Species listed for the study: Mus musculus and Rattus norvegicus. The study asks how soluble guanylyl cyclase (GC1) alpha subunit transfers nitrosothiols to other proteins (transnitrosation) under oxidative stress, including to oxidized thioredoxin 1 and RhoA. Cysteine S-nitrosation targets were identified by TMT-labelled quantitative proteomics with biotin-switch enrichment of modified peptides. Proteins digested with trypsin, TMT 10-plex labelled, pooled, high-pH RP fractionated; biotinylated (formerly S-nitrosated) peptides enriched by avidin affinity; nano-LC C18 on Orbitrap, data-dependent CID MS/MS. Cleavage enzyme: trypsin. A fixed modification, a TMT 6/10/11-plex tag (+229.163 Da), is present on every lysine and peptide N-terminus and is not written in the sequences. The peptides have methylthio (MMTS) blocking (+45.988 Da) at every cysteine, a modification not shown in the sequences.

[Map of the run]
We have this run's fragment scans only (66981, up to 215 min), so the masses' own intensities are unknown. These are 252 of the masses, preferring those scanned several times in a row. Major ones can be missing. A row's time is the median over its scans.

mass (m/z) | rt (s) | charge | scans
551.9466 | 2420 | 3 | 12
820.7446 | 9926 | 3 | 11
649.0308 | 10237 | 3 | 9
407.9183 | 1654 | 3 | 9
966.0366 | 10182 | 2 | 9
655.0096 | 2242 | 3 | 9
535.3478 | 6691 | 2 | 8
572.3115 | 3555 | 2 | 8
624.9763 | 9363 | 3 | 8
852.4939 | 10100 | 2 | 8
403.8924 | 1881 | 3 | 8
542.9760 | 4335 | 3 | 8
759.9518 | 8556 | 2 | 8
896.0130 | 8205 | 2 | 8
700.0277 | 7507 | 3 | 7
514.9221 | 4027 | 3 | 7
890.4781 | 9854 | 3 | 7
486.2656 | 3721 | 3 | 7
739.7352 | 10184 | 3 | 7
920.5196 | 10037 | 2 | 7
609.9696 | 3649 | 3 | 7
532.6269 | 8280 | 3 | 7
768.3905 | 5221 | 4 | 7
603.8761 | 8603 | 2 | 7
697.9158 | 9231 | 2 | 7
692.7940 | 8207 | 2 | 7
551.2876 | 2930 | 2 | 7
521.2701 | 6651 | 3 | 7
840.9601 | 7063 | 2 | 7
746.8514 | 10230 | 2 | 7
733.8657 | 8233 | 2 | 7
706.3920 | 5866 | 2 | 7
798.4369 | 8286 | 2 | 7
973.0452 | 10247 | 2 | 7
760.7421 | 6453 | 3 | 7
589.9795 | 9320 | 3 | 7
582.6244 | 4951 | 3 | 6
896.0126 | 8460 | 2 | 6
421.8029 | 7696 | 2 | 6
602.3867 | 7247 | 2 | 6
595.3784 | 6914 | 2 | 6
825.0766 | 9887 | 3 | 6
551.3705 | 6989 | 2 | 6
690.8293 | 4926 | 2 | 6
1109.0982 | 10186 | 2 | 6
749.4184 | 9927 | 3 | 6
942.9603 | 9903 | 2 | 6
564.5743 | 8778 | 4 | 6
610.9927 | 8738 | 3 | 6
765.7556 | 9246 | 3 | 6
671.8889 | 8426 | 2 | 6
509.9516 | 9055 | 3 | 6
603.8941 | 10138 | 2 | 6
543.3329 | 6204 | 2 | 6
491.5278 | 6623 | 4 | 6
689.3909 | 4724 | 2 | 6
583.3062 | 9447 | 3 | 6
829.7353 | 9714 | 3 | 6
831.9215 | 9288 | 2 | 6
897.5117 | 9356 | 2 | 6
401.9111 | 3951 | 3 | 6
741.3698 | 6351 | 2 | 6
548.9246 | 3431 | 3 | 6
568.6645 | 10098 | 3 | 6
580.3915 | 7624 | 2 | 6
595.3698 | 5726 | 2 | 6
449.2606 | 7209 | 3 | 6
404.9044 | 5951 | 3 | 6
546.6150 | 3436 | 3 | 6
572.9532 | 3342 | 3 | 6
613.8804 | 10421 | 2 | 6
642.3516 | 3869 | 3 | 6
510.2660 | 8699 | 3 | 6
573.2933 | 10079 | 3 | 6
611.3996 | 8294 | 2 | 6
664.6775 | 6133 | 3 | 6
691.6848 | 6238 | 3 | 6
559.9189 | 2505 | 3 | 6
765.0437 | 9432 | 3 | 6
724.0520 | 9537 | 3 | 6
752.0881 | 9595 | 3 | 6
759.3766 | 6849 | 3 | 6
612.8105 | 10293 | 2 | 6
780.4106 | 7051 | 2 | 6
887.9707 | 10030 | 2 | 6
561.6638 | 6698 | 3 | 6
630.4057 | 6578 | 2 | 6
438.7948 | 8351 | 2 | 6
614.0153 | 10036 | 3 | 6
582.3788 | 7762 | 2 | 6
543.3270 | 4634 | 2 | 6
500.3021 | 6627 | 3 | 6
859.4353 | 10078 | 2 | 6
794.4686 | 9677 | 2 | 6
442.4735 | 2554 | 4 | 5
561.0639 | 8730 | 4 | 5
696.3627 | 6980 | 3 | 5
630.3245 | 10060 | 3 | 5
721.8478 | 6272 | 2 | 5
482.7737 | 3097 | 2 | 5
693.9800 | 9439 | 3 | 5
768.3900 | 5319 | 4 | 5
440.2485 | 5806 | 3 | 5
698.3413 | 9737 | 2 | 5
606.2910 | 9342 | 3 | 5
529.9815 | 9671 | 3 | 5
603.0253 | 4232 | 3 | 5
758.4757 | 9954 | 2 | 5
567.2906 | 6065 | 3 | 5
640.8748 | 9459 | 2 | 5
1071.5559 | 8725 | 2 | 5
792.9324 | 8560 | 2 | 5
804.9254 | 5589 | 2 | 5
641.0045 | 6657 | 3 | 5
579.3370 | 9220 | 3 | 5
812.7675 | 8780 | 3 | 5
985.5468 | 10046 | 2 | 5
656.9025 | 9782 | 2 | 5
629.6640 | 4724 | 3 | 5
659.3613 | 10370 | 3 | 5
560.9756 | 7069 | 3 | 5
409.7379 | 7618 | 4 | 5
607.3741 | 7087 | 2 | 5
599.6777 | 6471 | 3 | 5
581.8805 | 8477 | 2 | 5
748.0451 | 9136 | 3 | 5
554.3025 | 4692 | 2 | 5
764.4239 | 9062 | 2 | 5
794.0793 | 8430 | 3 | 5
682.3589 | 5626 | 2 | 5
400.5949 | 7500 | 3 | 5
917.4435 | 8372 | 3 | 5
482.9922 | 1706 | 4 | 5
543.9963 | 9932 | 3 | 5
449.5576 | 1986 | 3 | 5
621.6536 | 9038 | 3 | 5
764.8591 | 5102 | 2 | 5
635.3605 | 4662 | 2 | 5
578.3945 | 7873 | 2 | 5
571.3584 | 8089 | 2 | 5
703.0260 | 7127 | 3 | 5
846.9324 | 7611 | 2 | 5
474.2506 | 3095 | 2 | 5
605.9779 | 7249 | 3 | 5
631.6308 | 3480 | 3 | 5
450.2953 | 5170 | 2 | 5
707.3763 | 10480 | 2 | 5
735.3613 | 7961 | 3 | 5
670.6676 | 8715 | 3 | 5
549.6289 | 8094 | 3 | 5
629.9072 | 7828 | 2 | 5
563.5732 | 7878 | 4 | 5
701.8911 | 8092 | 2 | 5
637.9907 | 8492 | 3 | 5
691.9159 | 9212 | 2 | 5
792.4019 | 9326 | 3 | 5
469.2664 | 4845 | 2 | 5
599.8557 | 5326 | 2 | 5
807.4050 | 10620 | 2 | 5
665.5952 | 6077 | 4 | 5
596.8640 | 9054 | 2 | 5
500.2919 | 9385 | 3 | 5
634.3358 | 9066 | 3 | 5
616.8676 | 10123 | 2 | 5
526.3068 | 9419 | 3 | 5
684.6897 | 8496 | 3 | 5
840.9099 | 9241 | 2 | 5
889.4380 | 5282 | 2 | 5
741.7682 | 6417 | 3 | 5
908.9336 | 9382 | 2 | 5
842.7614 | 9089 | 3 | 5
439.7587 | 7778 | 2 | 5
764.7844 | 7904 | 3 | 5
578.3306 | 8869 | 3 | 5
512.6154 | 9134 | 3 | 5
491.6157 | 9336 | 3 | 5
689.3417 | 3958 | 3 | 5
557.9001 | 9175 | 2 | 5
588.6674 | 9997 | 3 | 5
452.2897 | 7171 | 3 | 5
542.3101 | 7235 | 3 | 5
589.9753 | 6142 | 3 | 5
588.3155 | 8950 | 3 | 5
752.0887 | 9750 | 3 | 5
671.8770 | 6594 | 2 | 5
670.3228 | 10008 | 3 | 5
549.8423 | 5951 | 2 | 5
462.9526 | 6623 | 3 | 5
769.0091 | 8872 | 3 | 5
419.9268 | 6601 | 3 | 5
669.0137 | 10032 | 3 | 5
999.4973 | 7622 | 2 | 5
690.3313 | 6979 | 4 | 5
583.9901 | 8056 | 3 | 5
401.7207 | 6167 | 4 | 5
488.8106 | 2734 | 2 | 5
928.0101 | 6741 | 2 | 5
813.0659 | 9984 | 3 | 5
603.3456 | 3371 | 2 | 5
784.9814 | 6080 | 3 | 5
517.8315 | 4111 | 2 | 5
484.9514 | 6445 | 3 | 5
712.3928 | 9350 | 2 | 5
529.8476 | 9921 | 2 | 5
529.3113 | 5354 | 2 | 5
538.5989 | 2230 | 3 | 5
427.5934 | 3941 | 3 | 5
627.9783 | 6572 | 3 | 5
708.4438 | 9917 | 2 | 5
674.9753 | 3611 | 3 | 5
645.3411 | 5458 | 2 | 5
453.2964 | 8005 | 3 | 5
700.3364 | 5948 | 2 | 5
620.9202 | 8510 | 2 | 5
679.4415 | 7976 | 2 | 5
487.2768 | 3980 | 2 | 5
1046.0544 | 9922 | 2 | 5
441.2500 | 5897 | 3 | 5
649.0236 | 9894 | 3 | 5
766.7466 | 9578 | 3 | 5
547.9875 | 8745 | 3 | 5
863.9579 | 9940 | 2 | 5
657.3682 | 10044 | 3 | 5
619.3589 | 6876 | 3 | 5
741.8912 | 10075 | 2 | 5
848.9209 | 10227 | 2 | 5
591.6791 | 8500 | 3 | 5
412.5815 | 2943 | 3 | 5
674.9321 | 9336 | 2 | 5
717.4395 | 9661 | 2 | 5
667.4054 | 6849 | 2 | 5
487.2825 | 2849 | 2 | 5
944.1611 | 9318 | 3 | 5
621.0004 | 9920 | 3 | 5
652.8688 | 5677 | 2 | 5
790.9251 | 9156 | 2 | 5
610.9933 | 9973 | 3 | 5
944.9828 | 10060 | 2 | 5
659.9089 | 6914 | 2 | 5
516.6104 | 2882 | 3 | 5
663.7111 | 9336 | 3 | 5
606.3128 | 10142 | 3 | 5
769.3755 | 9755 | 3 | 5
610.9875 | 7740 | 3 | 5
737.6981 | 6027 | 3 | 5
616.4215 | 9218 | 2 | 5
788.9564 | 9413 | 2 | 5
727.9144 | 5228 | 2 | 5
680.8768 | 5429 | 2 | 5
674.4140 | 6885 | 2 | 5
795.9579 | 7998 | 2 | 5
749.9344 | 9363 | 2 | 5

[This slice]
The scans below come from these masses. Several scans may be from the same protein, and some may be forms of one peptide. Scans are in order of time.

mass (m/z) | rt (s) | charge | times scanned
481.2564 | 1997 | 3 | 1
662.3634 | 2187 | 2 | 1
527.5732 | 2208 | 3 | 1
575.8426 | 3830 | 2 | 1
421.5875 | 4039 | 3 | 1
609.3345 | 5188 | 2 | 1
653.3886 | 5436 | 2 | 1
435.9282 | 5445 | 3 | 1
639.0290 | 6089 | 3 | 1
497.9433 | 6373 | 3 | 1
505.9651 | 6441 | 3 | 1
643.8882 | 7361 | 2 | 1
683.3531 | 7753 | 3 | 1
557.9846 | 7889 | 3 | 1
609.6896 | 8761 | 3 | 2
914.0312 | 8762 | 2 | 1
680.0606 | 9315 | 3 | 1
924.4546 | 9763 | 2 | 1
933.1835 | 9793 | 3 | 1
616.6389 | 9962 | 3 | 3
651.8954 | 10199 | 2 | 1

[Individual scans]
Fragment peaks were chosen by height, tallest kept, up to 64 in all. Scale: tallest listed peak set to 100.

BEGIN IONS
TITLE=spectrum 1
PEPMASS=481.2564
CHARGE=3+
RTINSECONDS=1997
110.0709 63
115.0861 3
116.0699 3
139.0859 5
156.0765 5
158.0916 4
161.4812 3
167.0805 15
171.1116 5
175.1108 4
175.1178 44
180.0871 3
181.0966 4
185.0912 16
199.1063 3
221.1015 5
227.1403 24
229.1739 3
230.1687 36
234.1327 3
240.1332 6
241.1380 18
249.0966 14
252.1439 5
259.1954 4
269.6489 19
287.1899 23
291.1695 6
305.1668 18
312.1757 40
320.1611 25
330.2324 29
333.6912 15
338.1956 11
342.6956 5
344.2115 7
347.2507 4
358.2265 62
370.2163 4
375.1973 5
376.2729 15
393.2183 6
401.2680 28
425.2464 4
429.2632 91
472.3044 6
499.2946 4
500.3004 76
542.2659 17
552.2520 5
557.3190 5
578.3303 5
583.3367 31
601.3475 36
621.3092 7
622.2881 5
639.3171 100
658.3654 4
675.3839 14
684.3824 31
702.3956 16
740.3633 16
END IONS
Best hit: GAAATTTPTEHR (0.99)
Interpreted peaks: 639.3171: y5; 429.2632: b3; 500.3004: b4; 110.0709: imm. H; 358.2265: b2; 175.1178: y1; 312.1757: y2; 230.1687: whole tag; 601.3475: b5; 583.3367: b5-H2O; 684.3824: b6-H2O; 330.2324: a2; 401.2680: a3; 320.1611: y5++; 287.1899: b1; 542.2659: y4; 740.3633: y6; 702.3956: b6; 621.3092: y5-H2O; 472.3044: a4; 171.1116: int TP-CO; 622.2881: y5-NH3; 158.0916: y1-NH3; 259.1954: a1; 181.0966: int TP-H2O; 199.1063: int TP

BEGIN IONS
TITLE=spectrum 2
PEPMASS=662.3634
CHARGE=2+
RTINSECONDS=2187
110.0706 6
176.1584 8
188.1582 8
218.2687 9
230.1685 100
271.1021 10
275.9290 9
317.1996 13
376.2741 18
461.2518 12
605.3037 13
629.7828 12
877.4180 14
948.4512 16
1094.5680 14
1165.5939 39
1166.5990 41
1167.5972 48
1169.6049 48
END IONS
Best hit: SGSGSGGASAK (0.99)
Interpreted peaks: 230.1685: whole tag; 376.2741: y1; 948.4512: b10; 877.4180: b9; 605.3037: b5; 317.1996: b1; 461.2518: b3

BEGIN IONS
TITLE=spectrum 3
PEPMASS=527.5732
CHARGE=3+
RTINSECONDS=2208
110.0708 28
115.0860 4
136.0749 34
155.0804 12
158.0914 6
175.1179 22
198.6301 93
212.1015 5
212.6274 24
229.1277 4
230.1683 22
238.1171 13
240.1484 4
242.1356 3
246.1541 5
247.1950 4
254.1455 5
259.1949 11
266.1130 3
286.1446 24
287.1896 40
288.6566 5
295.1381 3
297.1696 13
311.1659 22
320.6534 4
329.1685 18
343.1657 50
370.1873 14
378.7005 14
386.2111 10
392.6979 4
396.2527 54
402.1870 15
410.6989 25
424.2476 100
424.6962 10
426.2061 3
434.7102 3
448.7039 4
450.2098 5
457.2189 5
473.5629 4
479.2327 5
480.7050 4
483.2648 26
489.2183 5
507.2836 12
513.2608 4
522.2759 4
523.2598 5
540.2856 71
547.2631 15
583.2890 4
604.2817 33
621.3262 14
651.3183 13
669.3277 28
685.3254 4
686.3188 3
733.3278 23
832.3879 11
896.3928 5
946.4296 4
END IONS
Best hit: GHM(ox)NYEGPGM(ox)AR (0.99)
Interpreted peaks: 424.2476: b2; 540.2856: y6-CH4SO; 396.2527: a2; 343.1657: b4++; 287.1896: b1; 136.0749: imm. Y; 604.2817: y6; 669.3277: y7-CH4SO; 110.0708: imm. H; 483.2648: y5-CH4SO; 286.1446: b3++; 212.6274: b2++; 733.3278: y7; 230.1683: whole tag; 175.1179: y1; 547.2631: y5; 621.3262: b4-CH4SO; 507.2836: b3-CH4SO; 155.0804: int GP; 832.3879: y8-CH4SO; 259.1949: a1; 386.2111: y4-CH4SO; 424.6962: b5++; 158.0914: y1-NH3; 489.2183: b6++; 450.2098: y4; 246.1541: y2; 896.3928: y8; 212.1015: int GPG; 946.4296: y9-CH4SO; 229.1277: y2-NH3; 480.7050: b6-NH3++; 685.3254: b4

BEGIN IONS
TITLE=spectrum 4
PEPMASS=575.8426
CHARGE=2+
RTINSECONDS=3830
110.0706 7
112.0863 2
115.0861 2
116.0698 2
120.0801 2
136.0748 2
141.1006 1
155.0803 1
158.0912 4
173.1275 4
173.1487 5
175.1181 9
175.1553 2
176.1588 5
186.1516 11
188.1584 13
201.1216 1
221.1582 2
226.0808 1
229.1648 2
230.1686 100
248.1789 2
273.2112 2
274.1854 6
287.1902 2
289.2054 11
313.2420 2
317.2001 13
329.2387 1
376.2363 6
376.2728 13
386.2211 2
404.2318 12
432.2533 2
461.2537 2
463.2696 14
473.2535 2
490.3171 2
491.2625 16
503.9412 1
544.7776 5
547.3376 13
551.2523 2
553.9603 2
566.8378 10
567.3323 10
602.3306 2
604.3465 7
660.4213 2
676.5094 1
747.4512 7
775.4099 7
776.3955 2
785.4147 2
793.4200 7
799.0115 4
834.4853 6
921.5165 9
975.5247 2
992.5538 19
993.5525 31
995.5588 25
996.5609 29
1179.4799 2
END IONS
Best hit: SSSLGNK (0.99)
Interpreted peaks: 230.1686: whole tag; 491.2625: b3; 463.2696: a3; 547.3376: y3; 317.2001: b1; 376.2728: y1; 404.2318: b2; 289.2054: a1; 567.3323: prec-NH3++; 566.8378: prec-H2O++; 747.4512: y5; 604.3465: b4; 775.4099: b6; 834.4853: y6; 376.2363: a2; 660.4213: y4; 386.2211: b2-H2O; 473.2535: b3-H2O; 490.3171: y2

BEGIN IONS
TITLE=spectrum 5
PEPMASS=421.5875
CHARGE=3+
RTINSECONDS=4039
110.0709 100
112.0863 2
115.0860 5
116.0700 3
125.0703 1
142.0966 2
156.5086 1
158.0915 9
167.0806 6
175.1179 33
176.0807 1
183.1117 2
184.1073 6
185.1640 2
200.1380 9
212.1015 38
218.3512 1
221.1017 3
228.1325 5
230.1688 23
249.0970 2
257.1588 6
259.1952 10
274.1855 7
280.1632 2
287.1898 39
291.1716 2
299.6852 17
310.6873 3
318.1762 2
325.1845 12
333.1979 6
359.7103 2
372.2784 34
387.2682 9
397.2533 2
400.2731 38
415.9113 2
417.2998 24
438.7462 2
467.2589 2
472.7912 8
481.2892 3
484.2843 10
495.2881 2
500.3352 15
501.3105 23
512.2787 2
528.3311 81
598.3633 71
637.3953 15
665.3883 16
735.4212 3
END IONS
Best hit: GLQHPNIVR (0.99)
Interpreted peaks: 110.0709: imm. H; 528.3311: b3; 598.3633: y5; 287.1898: b1; 400.2731: b2; 212.1015: int PN; 372.2784: a2; 175.1179: y1; 501.3105: y4; 230.1688: whole tag; 299.6852: y5++; 665.3883: b4; 500.3352: a3; 637.3953: a4; 325.1845: int PNI; 484.2843: y4-NH3; 259.1952: a1; 200.1380: int NI-CO; 387.2682: y3; 158.0915: y1-NH3; 274.1855: y2; 257.1588: y2-NH3; 333.1979: b4++; 184.1073: int PN-CO; 228.1325: int NI; 735.4212: y6; 415.9113: prec-NH3+++; 438.7462: b6++; 495.2881: b7++; 291.1716: y5-NH3++; 112.0863: imm. R-NH3

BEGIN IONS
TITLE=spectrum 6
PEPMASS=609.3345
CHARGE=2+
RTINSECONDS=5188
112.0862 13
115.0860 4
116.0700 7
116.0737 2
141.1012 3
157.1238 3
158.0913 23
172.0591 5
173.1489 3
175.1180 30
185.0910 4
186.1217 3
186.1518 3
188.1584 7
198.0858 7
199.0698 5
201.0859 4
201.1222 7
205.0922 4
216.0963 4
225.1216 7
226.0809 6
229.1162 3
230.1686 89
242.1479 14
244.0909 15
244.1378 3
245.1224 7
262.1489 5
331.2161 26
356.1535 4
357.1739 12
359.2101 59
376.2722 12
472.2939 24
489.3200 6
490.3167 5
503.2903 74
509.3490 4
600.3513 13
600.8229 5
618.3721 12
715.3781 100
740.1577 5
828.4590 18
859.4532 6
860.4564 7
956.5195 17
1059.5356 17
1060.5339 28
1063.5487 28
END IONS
Best hit: EIQDLQSR (0.98)
Interpreted peaks: 715.3781: b4; 230.1686: whole tag; 503.2903: y4; 359.2101: b1; 175.1180: y1; 331.2161: a1; 472.2939: b2; 158.0913: y1-NH3; 828.4590: b5; 956.5195: b6; 244.0909: int QD; 242.1479: int IQ; 600.3513: b3; 112.0862: imm. R-NH3; 357.1739: int IQD; 198.0858: int QS-H2O; 860.4564: y7 13C; 201.1222: int DL-CO; 245.1224: y2-NH3; 859.4532: y7; 600.8229: prec-NH3++; 262.1489: y2; 216.0963: int QS; 244.1378: y2-H2O; 229.1162: int DL

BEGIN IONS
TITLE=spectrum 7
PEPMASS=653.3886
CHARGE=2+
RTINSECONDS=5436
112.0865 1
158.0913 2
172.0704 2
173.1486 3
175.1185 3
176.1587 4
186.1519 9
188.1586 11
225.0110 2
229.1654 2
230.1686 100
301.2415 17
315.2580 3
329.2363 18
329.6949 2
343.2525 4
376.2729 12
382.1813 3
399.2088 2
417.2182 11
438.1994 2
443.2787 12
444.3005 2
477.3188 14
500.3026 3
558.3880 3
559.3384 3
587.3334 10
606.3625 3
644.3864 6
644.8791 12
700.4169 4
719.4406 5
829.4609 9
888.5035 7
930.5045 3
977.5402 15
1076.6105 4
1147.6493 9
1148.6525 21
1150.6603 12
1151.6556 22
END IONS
Best hit: VNGSLETK (0.99)
Interpreted peaks: 230.1686: whole tag; 329.2363: b1; 301.2415: a1; 977.5402: y7; 477.3188: y2; 376.2729: y1; 644.8791: prec-NH3++; 443.2787: b2; 587.3334: b4; 829.4609: b6; 644.3864: prec-H2O++; 719.4406: y4; 700.4169: b5; 500.3026: b3; 606.3625: y3; 559.3384: a4; 930.5045: b7

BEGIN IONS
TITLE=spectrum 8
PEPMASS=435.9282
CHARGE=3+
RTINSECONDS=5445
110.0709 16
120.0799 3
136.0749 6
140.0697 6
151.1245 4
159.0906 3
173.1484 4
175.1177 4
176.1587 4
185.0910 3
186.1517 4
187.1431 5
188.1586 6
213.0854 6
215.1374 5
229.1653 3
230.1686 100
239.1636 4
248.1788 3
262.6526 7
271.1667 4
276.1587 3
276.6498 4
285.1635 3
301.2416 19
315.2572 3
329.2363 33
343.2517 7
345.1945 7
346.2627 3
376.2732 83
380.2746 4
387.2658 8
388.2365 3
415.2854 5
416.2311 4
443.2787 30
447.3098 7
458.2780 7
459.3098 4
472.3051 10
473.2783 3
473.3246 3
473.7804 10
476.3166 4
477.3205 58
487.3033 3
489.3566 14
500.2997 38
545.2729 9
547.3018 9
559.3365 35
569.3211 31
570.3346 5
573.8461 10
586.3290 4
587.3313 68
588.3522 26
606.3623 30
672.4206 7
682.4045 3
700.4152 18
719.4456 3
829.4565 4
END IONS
The same neutral mass as scan 7, at another charge and at about the same time. The peaks in common include scan 7's b3, b4, b5, b6, y1, y2, y3 and y4.
Best hit: VNGSLETK (0.99)
Interpreted peaks: 230.1686: whole tag; 376.2732: y1; 587.3313: b4; 477.3205: y2; 500.2997: b3; 559.3365: a4; 329.2363: b1; 569.3211: b4-H2O; 606.3623: y3; 443.2787: b2; 588.3522: y3-H2O; 301.2416: a1; 700.4152: b5; 472.3051: a3; 672.4206: a5; 415.2854: a2; 239.1636: y2++; 829.4565: b6; 459.3098: y2-H2O; 719.4456: y4; 682.4045: b5-H2O

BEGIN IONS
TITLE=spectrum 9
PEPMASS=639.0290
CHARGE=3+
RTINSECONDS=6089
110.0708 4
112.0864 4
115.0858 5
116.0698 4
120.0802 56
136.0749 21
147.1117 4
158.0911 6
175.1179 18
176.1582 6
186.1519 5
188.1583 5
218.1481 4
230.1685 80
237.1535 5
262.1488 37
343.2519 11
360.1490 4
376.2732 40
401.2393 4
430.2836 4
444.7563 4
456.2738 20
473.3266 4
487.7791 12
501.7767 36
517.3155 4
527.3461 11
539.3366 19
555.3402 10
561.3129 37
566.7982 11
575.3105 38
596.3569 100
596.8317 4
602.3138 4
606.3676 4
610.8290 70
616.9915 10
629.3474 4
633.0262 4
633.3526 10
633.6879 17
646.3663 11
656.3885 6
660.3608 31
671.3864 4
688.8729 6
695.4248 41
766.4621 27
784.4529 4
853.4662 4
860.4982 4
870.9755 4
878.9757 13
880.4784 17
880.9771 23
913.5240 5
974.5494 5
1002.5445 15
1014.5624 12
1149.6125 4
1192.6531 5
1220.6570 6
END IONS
Best hit: SRVTQSNFAVGYK (0.99)
Interpreted peaks: 596.3569: y3; 230.1685: whole tag; 610.8290: b9++; 120.0802: imm. F; 695.4248: y4; 376.2732: y1; 575.3105: b8++; 501.7767: b7++; 660.3608: b10++; 766.4621: y5; 136.0749: imm. Y; 456.2738: b2-NH3; 539.3366: y2; 633.6879: prec-NH3+++ 13C; 1002.5445: b7; 566.7982: b8-NH3++; 633.3526: prec-NH3+++; 555.3402: b3-NH3; 656.3885: b4-NH3; 688.8729: b11++; 1220.6570: b9; 1192.6531: a9; 237.1535: b2++; 913.5240: y6; 974.5494: a7; 401.2393: b5++; 444.7563: b6++; 784.4529: b5-NH3; 112.0864: imm. R-NH3; 633.0262: prec-H2O+++; 1149.6125: b8; 602.3138: b9-NH3++

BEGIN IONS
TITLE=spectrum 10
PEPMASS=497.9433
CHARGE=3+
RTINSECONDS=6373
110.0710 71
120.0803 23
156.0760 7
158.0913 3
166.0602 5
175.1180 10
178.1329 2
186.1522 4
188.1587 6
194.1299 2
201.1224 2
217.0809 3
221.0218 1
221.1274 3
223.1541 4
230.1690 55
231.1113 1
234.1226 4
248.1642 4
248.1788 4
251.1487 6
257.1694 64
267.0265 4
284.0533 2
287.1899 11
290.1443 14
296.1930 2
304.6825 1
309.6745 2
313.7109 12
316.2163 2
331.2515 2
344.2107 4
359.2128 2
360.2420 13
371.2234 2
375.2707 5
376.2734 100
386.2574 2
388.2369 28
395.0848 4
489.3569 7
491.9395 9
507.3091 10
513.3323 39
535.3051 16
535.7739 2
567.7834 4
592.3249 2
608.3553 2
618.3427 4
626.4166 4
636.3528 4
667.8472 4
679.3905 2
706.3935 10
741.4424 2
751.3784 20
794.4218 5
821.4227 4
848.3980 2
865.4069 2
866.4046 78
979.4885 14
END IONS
Best hit: GTFTDDLHK (0.99)
Interpreted peaks: 376.2734: y1; 866.4046: b6; 110.0710: imm. H; 257.1694: y2++; 230.1690: whole tag; 513.3323: y2; 388.2369: b2; 120.0803: imm. F; 751.3784: b5; 535.3051: b3; 979.4885: b7; 360.2420: a2; 313.7109: y3++; 287.1899: b1; 507.3091: a3; 491.9395: prec-H2O+++; 251.1487: int LH; 636.3528: b4; 223.1541: int LH-CO; 618.3427: b4-H2O; 626.4166: y3; 217.0809: int TD; 741.4424: y4; 371.2234: y4++; 608.3553: a4; 848.3980: b6-H2O

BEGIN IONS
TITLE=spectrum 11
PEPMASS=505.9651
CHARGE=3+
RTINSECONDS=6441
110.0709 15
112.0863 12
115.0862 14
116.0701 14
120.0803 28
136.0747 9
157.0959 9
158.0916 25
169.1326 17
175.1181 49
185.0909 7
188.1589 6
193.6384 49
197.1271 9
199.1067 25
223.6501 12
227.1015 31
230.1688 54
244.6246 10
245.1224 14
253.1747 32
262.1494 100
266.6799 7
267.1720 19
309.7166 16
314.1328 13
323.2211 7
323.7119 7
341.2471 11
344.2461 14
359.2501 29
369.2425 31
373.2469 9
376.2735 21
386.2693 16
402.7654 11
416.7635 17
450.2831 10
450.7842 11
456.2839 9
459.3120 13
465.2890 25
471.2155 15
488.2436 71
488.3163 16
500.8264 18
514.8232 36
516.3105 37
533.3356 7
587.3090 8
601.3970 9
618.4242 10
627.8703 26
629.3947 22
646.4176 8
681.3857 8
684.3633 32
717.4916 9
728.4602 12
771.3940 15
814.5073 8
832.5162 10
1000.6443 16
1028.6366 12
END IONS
Best hit: RFIVSPVPESR (0.99)
Interpreted peaks: 262.1494: y2; 488.2436: y4; 230.1688: whole tag; 193.6384: b1++; 175.1181: y1; 516.3105: b2-NH3; 514.8232: b7++; 684.3633: y6; 227.1015: int PE; 120.0803: imm. F; 627.8703: b9++; 465.2890: b6++; 158.0916: y1-NH3; 199.1067: int PE-CO; 629.3947: b3-NH3; 267.1720: b2++; 169.1326: int PV-CO; 416.7635: b5++; 1000.6443: a7; 386.2693: b1; 771.3940: y7; 471.2155: y4-NH3; 245.1224: y2-NH3; 314.1328: int PES; 1028.6366: b7; 112.0863: imm. R-NH3; 728.4602: b4-NH3; 618.4242: a3; 244.6246: y4++; 832.5162: b5; 456.2839: b6-H2O++; 373.2469: b4++; 157.0959: int SP-CO; 197.1271: int PV; 587.3090: y5; 814.5073: b5-H2O; 646.4176: b3; 323.7119: b3++; 185.0909: int SP; 533.3356: b2

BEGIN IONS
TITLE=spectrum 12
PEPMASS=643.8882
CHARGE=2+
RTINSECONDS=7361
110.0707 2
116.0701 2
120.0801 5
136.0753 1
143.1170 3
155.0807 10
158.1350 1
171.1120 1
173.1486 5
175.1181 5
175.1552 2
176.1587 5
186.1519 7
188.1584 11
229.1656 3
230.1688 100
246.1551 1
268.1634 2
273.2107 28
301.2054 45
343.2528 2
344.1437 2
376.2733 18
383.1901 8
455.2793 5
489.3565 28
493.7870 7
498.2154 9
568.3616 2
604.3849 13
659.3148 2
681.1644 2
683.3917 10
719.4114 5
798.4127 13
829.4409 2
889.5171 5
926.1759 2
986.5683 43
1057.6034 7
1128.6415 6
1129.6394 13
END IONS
Best hit: APGIDDIK (0.99)
Interpreted peaks: 230.1688: whole tag; 301.2054: b1; 986.5683: y7; 489.3565: y2; 273.2107: a1; 376.2733: y1; 798.4127: b6; 604.3849: y3; 683.3917: b5; 155.0807: int PG; 498.2154: int PGIDD; 383.1901: int PGID; 493.7870: y7++; 719.4114: y4; 889.5171: y6; 455.2793: b3; 143.1170: int GI-CO; 268.1634: int PGI; 568.3616: b4; 344.1437: int IDD; 171.1120: int GI

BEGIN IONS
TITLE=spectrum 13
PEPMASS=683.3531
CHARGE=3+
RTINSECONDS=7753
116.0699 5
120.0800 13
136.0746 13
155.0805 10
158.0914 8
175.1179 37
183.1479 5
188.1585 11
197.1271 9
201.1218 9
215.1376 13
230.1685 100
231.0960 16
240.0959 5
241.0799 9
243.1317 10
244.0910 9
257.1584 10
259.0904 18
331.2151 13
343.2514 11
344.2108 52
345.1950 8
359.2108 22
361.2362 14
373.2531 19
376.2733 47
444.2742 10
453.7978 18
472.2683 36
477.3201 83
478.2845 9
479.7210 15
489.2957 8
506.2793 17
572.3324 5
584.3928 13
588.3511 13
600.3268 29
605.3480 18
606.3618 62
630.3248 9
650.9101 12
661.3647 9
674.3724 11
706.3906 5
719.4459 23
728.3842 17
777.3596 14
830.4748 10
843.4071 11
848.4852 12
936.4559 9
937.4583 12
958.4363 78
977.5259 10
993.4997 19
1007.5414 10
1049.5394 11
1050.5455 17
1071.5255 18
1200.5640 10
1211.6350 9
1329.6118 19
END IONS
Best hit: NQQQDDIEELETK (0.99)
Interpreted peaks: 230.1685: whole tag; 477.3201: y2; 958.4363: b6; 606.3618: y3; 344.2108: b1; 376.2733: y1; 472.2683: b2; 600.3268: b3; 719.4459: y4; 1329.6118: b9; 1071.5255: b7; 259.0904: int EE; 728.3842: b4; 231.0960: int ET; 215.1376: int IE-CO; 588.3511: y3-H2O; 848.4852: y5; 843.4071: b5; 977.5259: y6; 830.4748: y5-H2O; 243.1317: int IE; 1200.5640: b8; 444.2742: a2; 241.0799: int EE-H2O; 244.0910: int QD; 572.3324: a3

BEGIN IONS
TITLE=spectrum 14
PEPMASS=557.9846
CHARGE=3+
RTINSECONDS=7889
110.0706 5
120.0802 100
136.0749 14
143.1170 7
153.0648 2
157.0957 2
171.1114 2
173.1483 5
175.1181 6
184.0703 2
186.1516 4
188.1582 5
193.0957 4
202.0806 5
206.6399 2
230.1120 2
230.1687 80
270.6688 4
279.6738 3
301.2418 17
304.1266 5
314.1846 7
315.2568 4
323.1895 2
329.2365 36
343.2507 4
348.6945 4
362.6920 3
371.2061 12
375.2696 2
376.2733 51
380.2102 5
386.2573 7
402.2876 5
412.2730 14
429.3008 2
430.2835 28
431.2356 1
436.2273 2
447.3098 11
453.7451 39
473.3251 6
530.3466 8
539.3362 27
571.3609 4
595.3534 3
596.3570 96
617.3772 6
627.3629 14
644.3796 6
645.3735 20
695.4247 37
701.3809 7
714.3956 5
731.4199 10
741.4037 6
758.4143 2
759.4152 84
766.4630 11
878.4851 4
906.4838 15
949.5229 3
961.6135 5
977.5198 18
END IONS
Against scan 9, the neutral mass is about 243.13 Da lighter. Shared peaks include that scan's y1, y2, y3, y4 and y5. Shifted by that mass: scan 9's b7 to 759.4152 (b5 here), b8 to 906.4838 (b6 here), b9 to 977.5198 (b7 here).
Best hit: VTQSNFAVGYK (0.99)
Interpreted peaks: 120.0802: imm. F; 596.3570: y3; 759.4152: b5; 230.1687: whole tag; 376.2733: y1; 695.4247: y4; 329.2365: b1; 430.2835: b2; 539.3362: y2; 645.3735: b4; 977.5198: b7; 301.2418: a1; 906.4838: b6; 136.0749: imm. Y; 412.2730: b2-H2O; 627.3629: b4-H2O; 766.4630: y5; 731.4199: a5; 530.3466: a3; 143.1170: int AV-CO; 617.3772: a4; 741.4037: b5-H2O; 402.2876: a2; 202.0806: int SN; 878.4851: a6; 949.5229: a7; 157.0957: int VG; 184.0703: int SN-H2O; 171.1114: int AV; 230.1120: int TQ

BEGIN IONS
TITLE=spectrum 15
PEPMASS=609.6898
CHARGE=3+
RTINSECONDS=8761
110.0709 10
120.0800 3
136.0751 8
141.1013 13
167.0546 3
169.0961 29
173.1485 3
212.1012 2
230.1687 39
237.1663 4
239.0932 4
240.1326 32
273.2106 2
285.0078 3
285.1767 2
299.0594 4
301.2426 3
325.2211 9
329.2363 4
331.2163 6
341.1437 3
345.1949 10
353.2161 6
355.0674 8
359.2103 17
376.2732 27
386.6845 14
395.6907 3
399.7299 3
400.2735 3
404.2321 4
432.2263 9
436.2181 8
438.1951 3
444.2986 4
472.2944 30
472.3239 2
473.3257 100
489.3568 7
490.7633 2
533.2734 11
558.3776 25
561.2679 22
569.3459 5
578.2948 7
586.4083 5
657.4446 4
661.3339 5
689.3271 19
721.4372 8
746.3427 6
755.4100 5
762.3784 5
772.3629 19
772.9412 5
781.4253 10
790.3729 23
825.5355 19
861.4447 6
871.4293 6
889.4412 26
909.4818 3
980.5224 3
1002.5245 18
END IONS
Best hit: DSEQTVIPAAIPK (0.99)
Interpreted peaks: 473.3257: y2; 230.1687: whole tag; 240.1326: int PAA; 169.0961: int PA; 376.2732: y1; 889.4412: b6; 790.3729: b5; 561.2679: b3; 825.5355: y6; 689.3271: b4; 772.3629: b5-H2O; 1002.5245: b7; 141.1013: int PA-CO; 533.2734: a3; 345.1949: b1; 432.2263: b2; 353.2161: int IPAA; 871.4293: b6-H2O; 861.4447: a6; 586.4083: y3; 661.3339: a4; 762.3784: a5; 657.4446: y4; 404.2321: a2; 237.1663: y2++

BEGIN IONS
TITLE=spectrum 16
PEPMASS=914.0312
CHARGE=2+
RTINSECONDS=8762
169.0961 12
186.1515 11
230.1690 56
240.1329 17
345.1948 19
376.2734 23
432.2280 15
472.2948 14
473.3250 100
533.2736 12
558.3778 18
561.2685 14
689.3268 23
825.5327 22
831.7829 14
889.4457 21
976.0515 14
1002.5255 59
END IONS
Same neutral mass as scan 15, at another charge and at about the same time. The peaks in common include scan 15's b2, b3, b4, b6, b7, y1, y2 and y6.
Best hit: DSEQTVIPAAIPK (0.99)
Interpreted peaks: 473.3250: y2; 1002.5255: b7; 230.1690: whole tag; 376.2734: y1; 689.3268: b4; 825.5327: y6; 889.4457: b6; 345.1948: b1; 240.1329: int PAA; 432.2280: b2; 561.2685: b3; 533.2736: a3; 169.0961: int PA

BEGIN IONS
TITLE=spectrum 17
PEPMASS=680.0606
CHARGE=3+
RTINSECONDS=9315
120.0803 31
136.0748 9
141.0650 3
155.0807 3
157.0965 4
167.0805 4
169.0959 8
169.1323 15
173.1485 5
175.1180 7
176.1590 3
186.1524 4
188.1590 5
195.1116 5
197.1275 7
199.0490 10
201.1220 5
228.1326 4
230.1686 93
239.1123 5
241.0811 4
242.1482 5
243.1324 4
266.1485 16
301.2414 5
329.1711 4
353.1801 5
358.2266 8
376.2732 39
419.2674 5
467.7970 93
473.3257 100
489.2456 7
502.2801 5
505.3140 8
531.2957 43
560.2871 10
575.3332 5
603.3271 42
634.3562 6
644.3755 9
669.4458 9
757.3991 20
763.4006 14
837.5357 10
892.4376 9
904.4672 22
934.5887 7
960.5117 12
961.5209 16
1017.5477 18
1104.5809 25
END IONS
Best hit: QSGTPGFLSPPAPVPK (0.99)
Interpreted peaks: 473.3257: y2; 230.1686: whole tag; 467.7970: y7++; 603.3271: b4; 376.2732: y1; 120.0803: imm. F; 1104.5809: b9; 904.4672: b7; 757.3991: b6; 1017.5477: b8; 266.1485: int PPA; 169.1323: int PV-CO; 837.5357: y6; 669.4458: y4; 358.2266: b1; 169.0959: int PA; 934.5887: y7; 197.1275: int PV; 419.2674: y6++; 575.3332: a4; 195.1116: int PP; 502.2801: b3; 201.1220: int LS; 353.1801: int SPPA; 155.0807: int PG

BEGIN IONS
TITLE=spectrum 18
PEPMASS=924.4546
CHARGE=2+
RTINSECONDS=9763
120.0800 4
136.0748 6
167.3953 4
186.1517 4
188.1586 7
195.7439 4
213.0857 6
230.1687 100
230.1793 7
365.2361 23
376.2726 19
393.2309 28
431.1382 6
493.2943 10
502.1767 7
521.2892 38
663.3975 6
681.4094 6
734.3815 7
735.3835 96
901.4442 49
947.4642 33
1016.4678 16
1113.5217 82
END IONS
Best hit: YQVDPDACFSAK (0.99)
Interpreted peaks: 230.1687: whole tag; 735.3835: b4; 1113.5217: y8; 901.4442: y6; 521.2892: b2; 947.4642: b6; 393.2309: b1; 365.2361: a1; 376.2726: y1; 1016.4678: y7; 493.2943: a2; 681.4094: y4; 663.3975: y4-H2O; 136.0748: imm. Y; 213.0857: int DP; 120.0800: imm. F

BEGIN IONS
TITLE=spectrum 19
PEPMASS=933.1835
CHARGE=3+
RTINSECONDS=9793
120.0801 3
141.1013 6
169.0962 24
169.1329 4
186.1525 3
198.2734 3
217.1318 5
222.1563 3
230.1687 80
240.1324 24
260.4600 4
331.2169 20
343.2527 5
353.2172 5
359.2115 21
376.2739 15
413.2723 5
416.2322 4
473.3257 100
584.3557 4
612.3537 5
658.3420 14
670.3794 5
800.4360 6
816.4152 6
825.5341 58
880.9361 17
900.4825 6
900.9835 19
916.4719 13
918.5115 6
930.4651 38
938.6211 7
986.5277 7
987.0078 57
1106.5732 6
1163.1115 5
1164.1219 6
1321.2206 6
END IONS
Against scan 16, this peptide measures about 970.48 Da heavier. The peaks in common include that scan's y1, y2 and y6.
Best hit: EGPVTSPFRDSEQTVIPAAIPK (0.99)
Interpreted peaks: 473.3257: y2; 230.1687: whole tag; 825.5341: y6; 987.0078: b16++; 930.4651: b15++; 169.0962: int PA; 240.1324: int PAA; 359.2115: b1; 331.2169: a1; 880.9361: b14++; 376.2739: y1; 658.3420: b10++; 938.6211: y7; 1106.5732: b19++; 141.1013: int PA-CO; 800.4360: b6; 1163.1115: b20++; 612.3537: b4; 413.2723: y6++; 353.2172: int IPAA; 416.2322: b2; 584.3557: a4; 120.0801: imm. F

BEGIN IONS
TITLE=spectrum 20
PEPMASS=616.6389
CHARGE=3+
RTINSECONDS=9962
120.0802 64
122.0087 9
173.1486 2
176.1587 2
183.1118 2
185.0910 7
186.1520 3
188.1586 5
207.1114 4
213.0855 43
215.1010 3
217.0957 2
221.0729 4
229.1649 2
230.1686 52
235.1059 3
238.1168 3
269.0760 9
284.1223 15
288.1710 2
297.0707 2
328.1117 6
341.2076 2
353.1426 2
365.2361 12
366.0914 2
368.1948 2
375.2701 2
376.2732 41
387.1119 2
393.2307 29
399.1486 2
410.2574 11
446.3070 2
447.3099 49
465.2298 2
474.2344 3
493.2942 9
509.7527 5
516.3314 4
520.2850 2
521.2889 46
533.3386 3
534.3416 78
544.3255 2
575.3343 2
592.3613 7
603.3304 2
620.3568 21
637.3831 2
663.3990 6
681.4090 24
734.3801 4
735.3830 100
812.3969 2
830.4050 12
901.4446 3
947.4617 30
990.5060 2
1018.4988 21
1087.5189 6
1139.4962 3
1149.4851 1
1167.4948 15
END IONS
The same neutral mass as scan 18, at another charge, but 3 min later. The peaks in common include that scan's b1, b2, b4, b6, y1, y4 and y6.
Best hit: YQVDPDACFSAK (0.99)
Interpreted peaks: 735.3830: b4; 534.3416: y3; 120.0802: imm. F; 230.1686: whole tag; 447.3099: y2; 521.2889: b2; 213.0855: int DP; 376.2732: y1; 947.4617: b6; 393.2307: b1; 681.4090: y4; 620.3568: b3; 1018.4988: b7; 1167.4948: b8; 284.1223: int PDA; 365.2361: a1; 830.4050: y5; 269.0760: int CF-CO; 493.2942: a2; 592.3613: a3; 185.0910: int DP-CO; 328.1117: int DPD; 663.3990: y4-H2O; 207.1114: int FS-CO; 516.3314: y3-H2O; 1139.4962: a8; 235.1059: int FS; 215.1010: int VD; 901.4446: y6; 217.0957: int FS-H2O; 297.0707: int CF; 603.3304: b3-NH3; 812.3969: y5-H2O; 990.5060: a7; 341.2076: y4++; 399.1486: int DPDA; 1149.4851: b8-H2O

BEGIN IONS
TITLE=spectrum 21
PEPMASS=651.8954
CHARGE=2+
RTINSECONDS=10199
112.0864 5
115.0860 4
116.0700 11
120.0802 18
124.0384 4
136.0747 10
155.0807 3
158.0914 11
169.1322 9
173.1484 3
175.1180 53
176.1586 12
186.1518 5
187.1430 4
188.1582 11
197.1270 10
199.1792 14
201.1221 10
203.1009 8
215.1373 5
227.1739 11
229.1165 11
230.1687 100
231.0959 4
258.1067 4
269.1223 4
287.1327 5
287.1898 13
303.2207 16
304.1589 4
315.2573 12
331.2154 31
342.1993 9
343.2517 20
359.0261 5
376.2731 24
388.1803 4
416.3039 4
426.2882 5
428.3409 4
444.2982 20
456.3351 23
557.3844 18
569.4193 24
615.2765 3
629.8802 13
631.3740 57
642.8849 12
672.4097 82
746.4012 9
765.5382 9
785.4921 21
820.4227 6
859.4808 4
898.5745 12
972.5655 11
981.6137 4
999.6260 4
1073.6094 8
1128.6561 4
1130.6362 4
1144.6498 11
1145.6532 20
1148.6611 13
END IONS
Best hit: DLTLLITER (0.45) or ILTLTEVER (0.05)
Interpreted peaks for the leading candidate: 230.1687: whole tag; 672.4097: b4; 631.3740: y5; 175.1180: y1; 785.4921: b5; 898.5745: b6; 642.8849: prec-H2O++; 158.0914: y1-NH3; 287.1327: y2-NH3; 112.0864: imm. R-NH3; 388.1803: y3-NH3; 981.6137: b7-H2O; 999.6260: b7; 1128.6561: b8; 304.1589: y2

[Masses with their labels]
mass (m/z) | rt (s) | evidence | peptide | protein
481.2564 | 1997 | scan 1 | GAAATTTPTEHR | Wnk1
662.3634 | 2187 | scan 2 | SGSGSGGASAK | Wnk1
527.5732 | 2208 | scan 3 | GHM(ox)NYEGPGM(ox)AR | Wnk1
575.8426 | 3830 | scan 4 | SSSLGNK | Wnk1
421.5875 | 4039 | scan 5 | GLQHPNIVR | Wnk1 (or a close relative)
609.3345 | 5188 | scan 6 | EIQDLQSR | Wnk1 (or a close relative)
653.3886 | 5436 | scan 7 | VNGSLETK | Vdac1
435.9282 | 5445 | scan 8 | VNGSLETK | Vdac1
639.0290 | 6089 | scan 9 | SRVTQSNFAVGYK | Vdac1
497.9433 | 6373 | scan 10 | GTFTDDLHK | Wnk1 (or a close relative)
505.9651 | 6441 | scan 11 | RFIVSPVPESR | Wnk1
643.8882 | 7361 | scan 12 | APGIDDIK | Wnk1
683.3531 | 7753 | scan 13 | NQQQDDIEELETK | Wnk1
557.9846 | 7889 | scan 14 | VTQSNFAVGYK | Vdac1
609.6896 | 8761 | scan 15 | DSEQTVIPAAIPK | Wnk1
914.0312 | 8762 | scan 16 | DSEQTVIPAAIPK | Wnk1
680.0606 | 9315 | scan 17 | QSGTPGFLSPPAPVPK | Wnk1
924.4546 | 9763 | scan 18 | YQVDPDACFSAK | Vdac1
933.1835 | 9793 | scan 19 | EGPVTSPFRDSEQTVIPAAIPK | Wnk1
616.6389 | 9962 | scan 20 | YQVDPDACFSAK | Vdac1
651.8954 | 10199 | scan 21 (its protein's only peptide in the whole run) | DLTLLITER (only a guess) | Shisa4, if the peptide is right (rests on one peptide)

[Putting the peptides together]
- Scans 1, 2, 3, 4, 5, 6, 10, 11, 12, 13, 15, 16, 17 and 19: 13 peptides of Serine/threonine-protein kinase WNK1 (Wnk1, Q9JIH7, Rattus norvegicus). These scans cover residues 9-24, 65-76, 181-191, 198-210, 274-282, 1003-1013, 1389-1396, 1718-1739, 1830-1837, 1882-1888, 1988-1996 and 2016-2027 of its 2126 residues. 3 of the peptides could also come from a close relative.
- Scans 7, 8, 9, 14, 18 and 20: 4 peptides of Non-selective voltage-gated ion channel VDAC1 (Vdac1, Q9Z2L0, Rattus norvegicus). These scans cover residues 54-61, 162-174 and 225-236 of its 283 residues.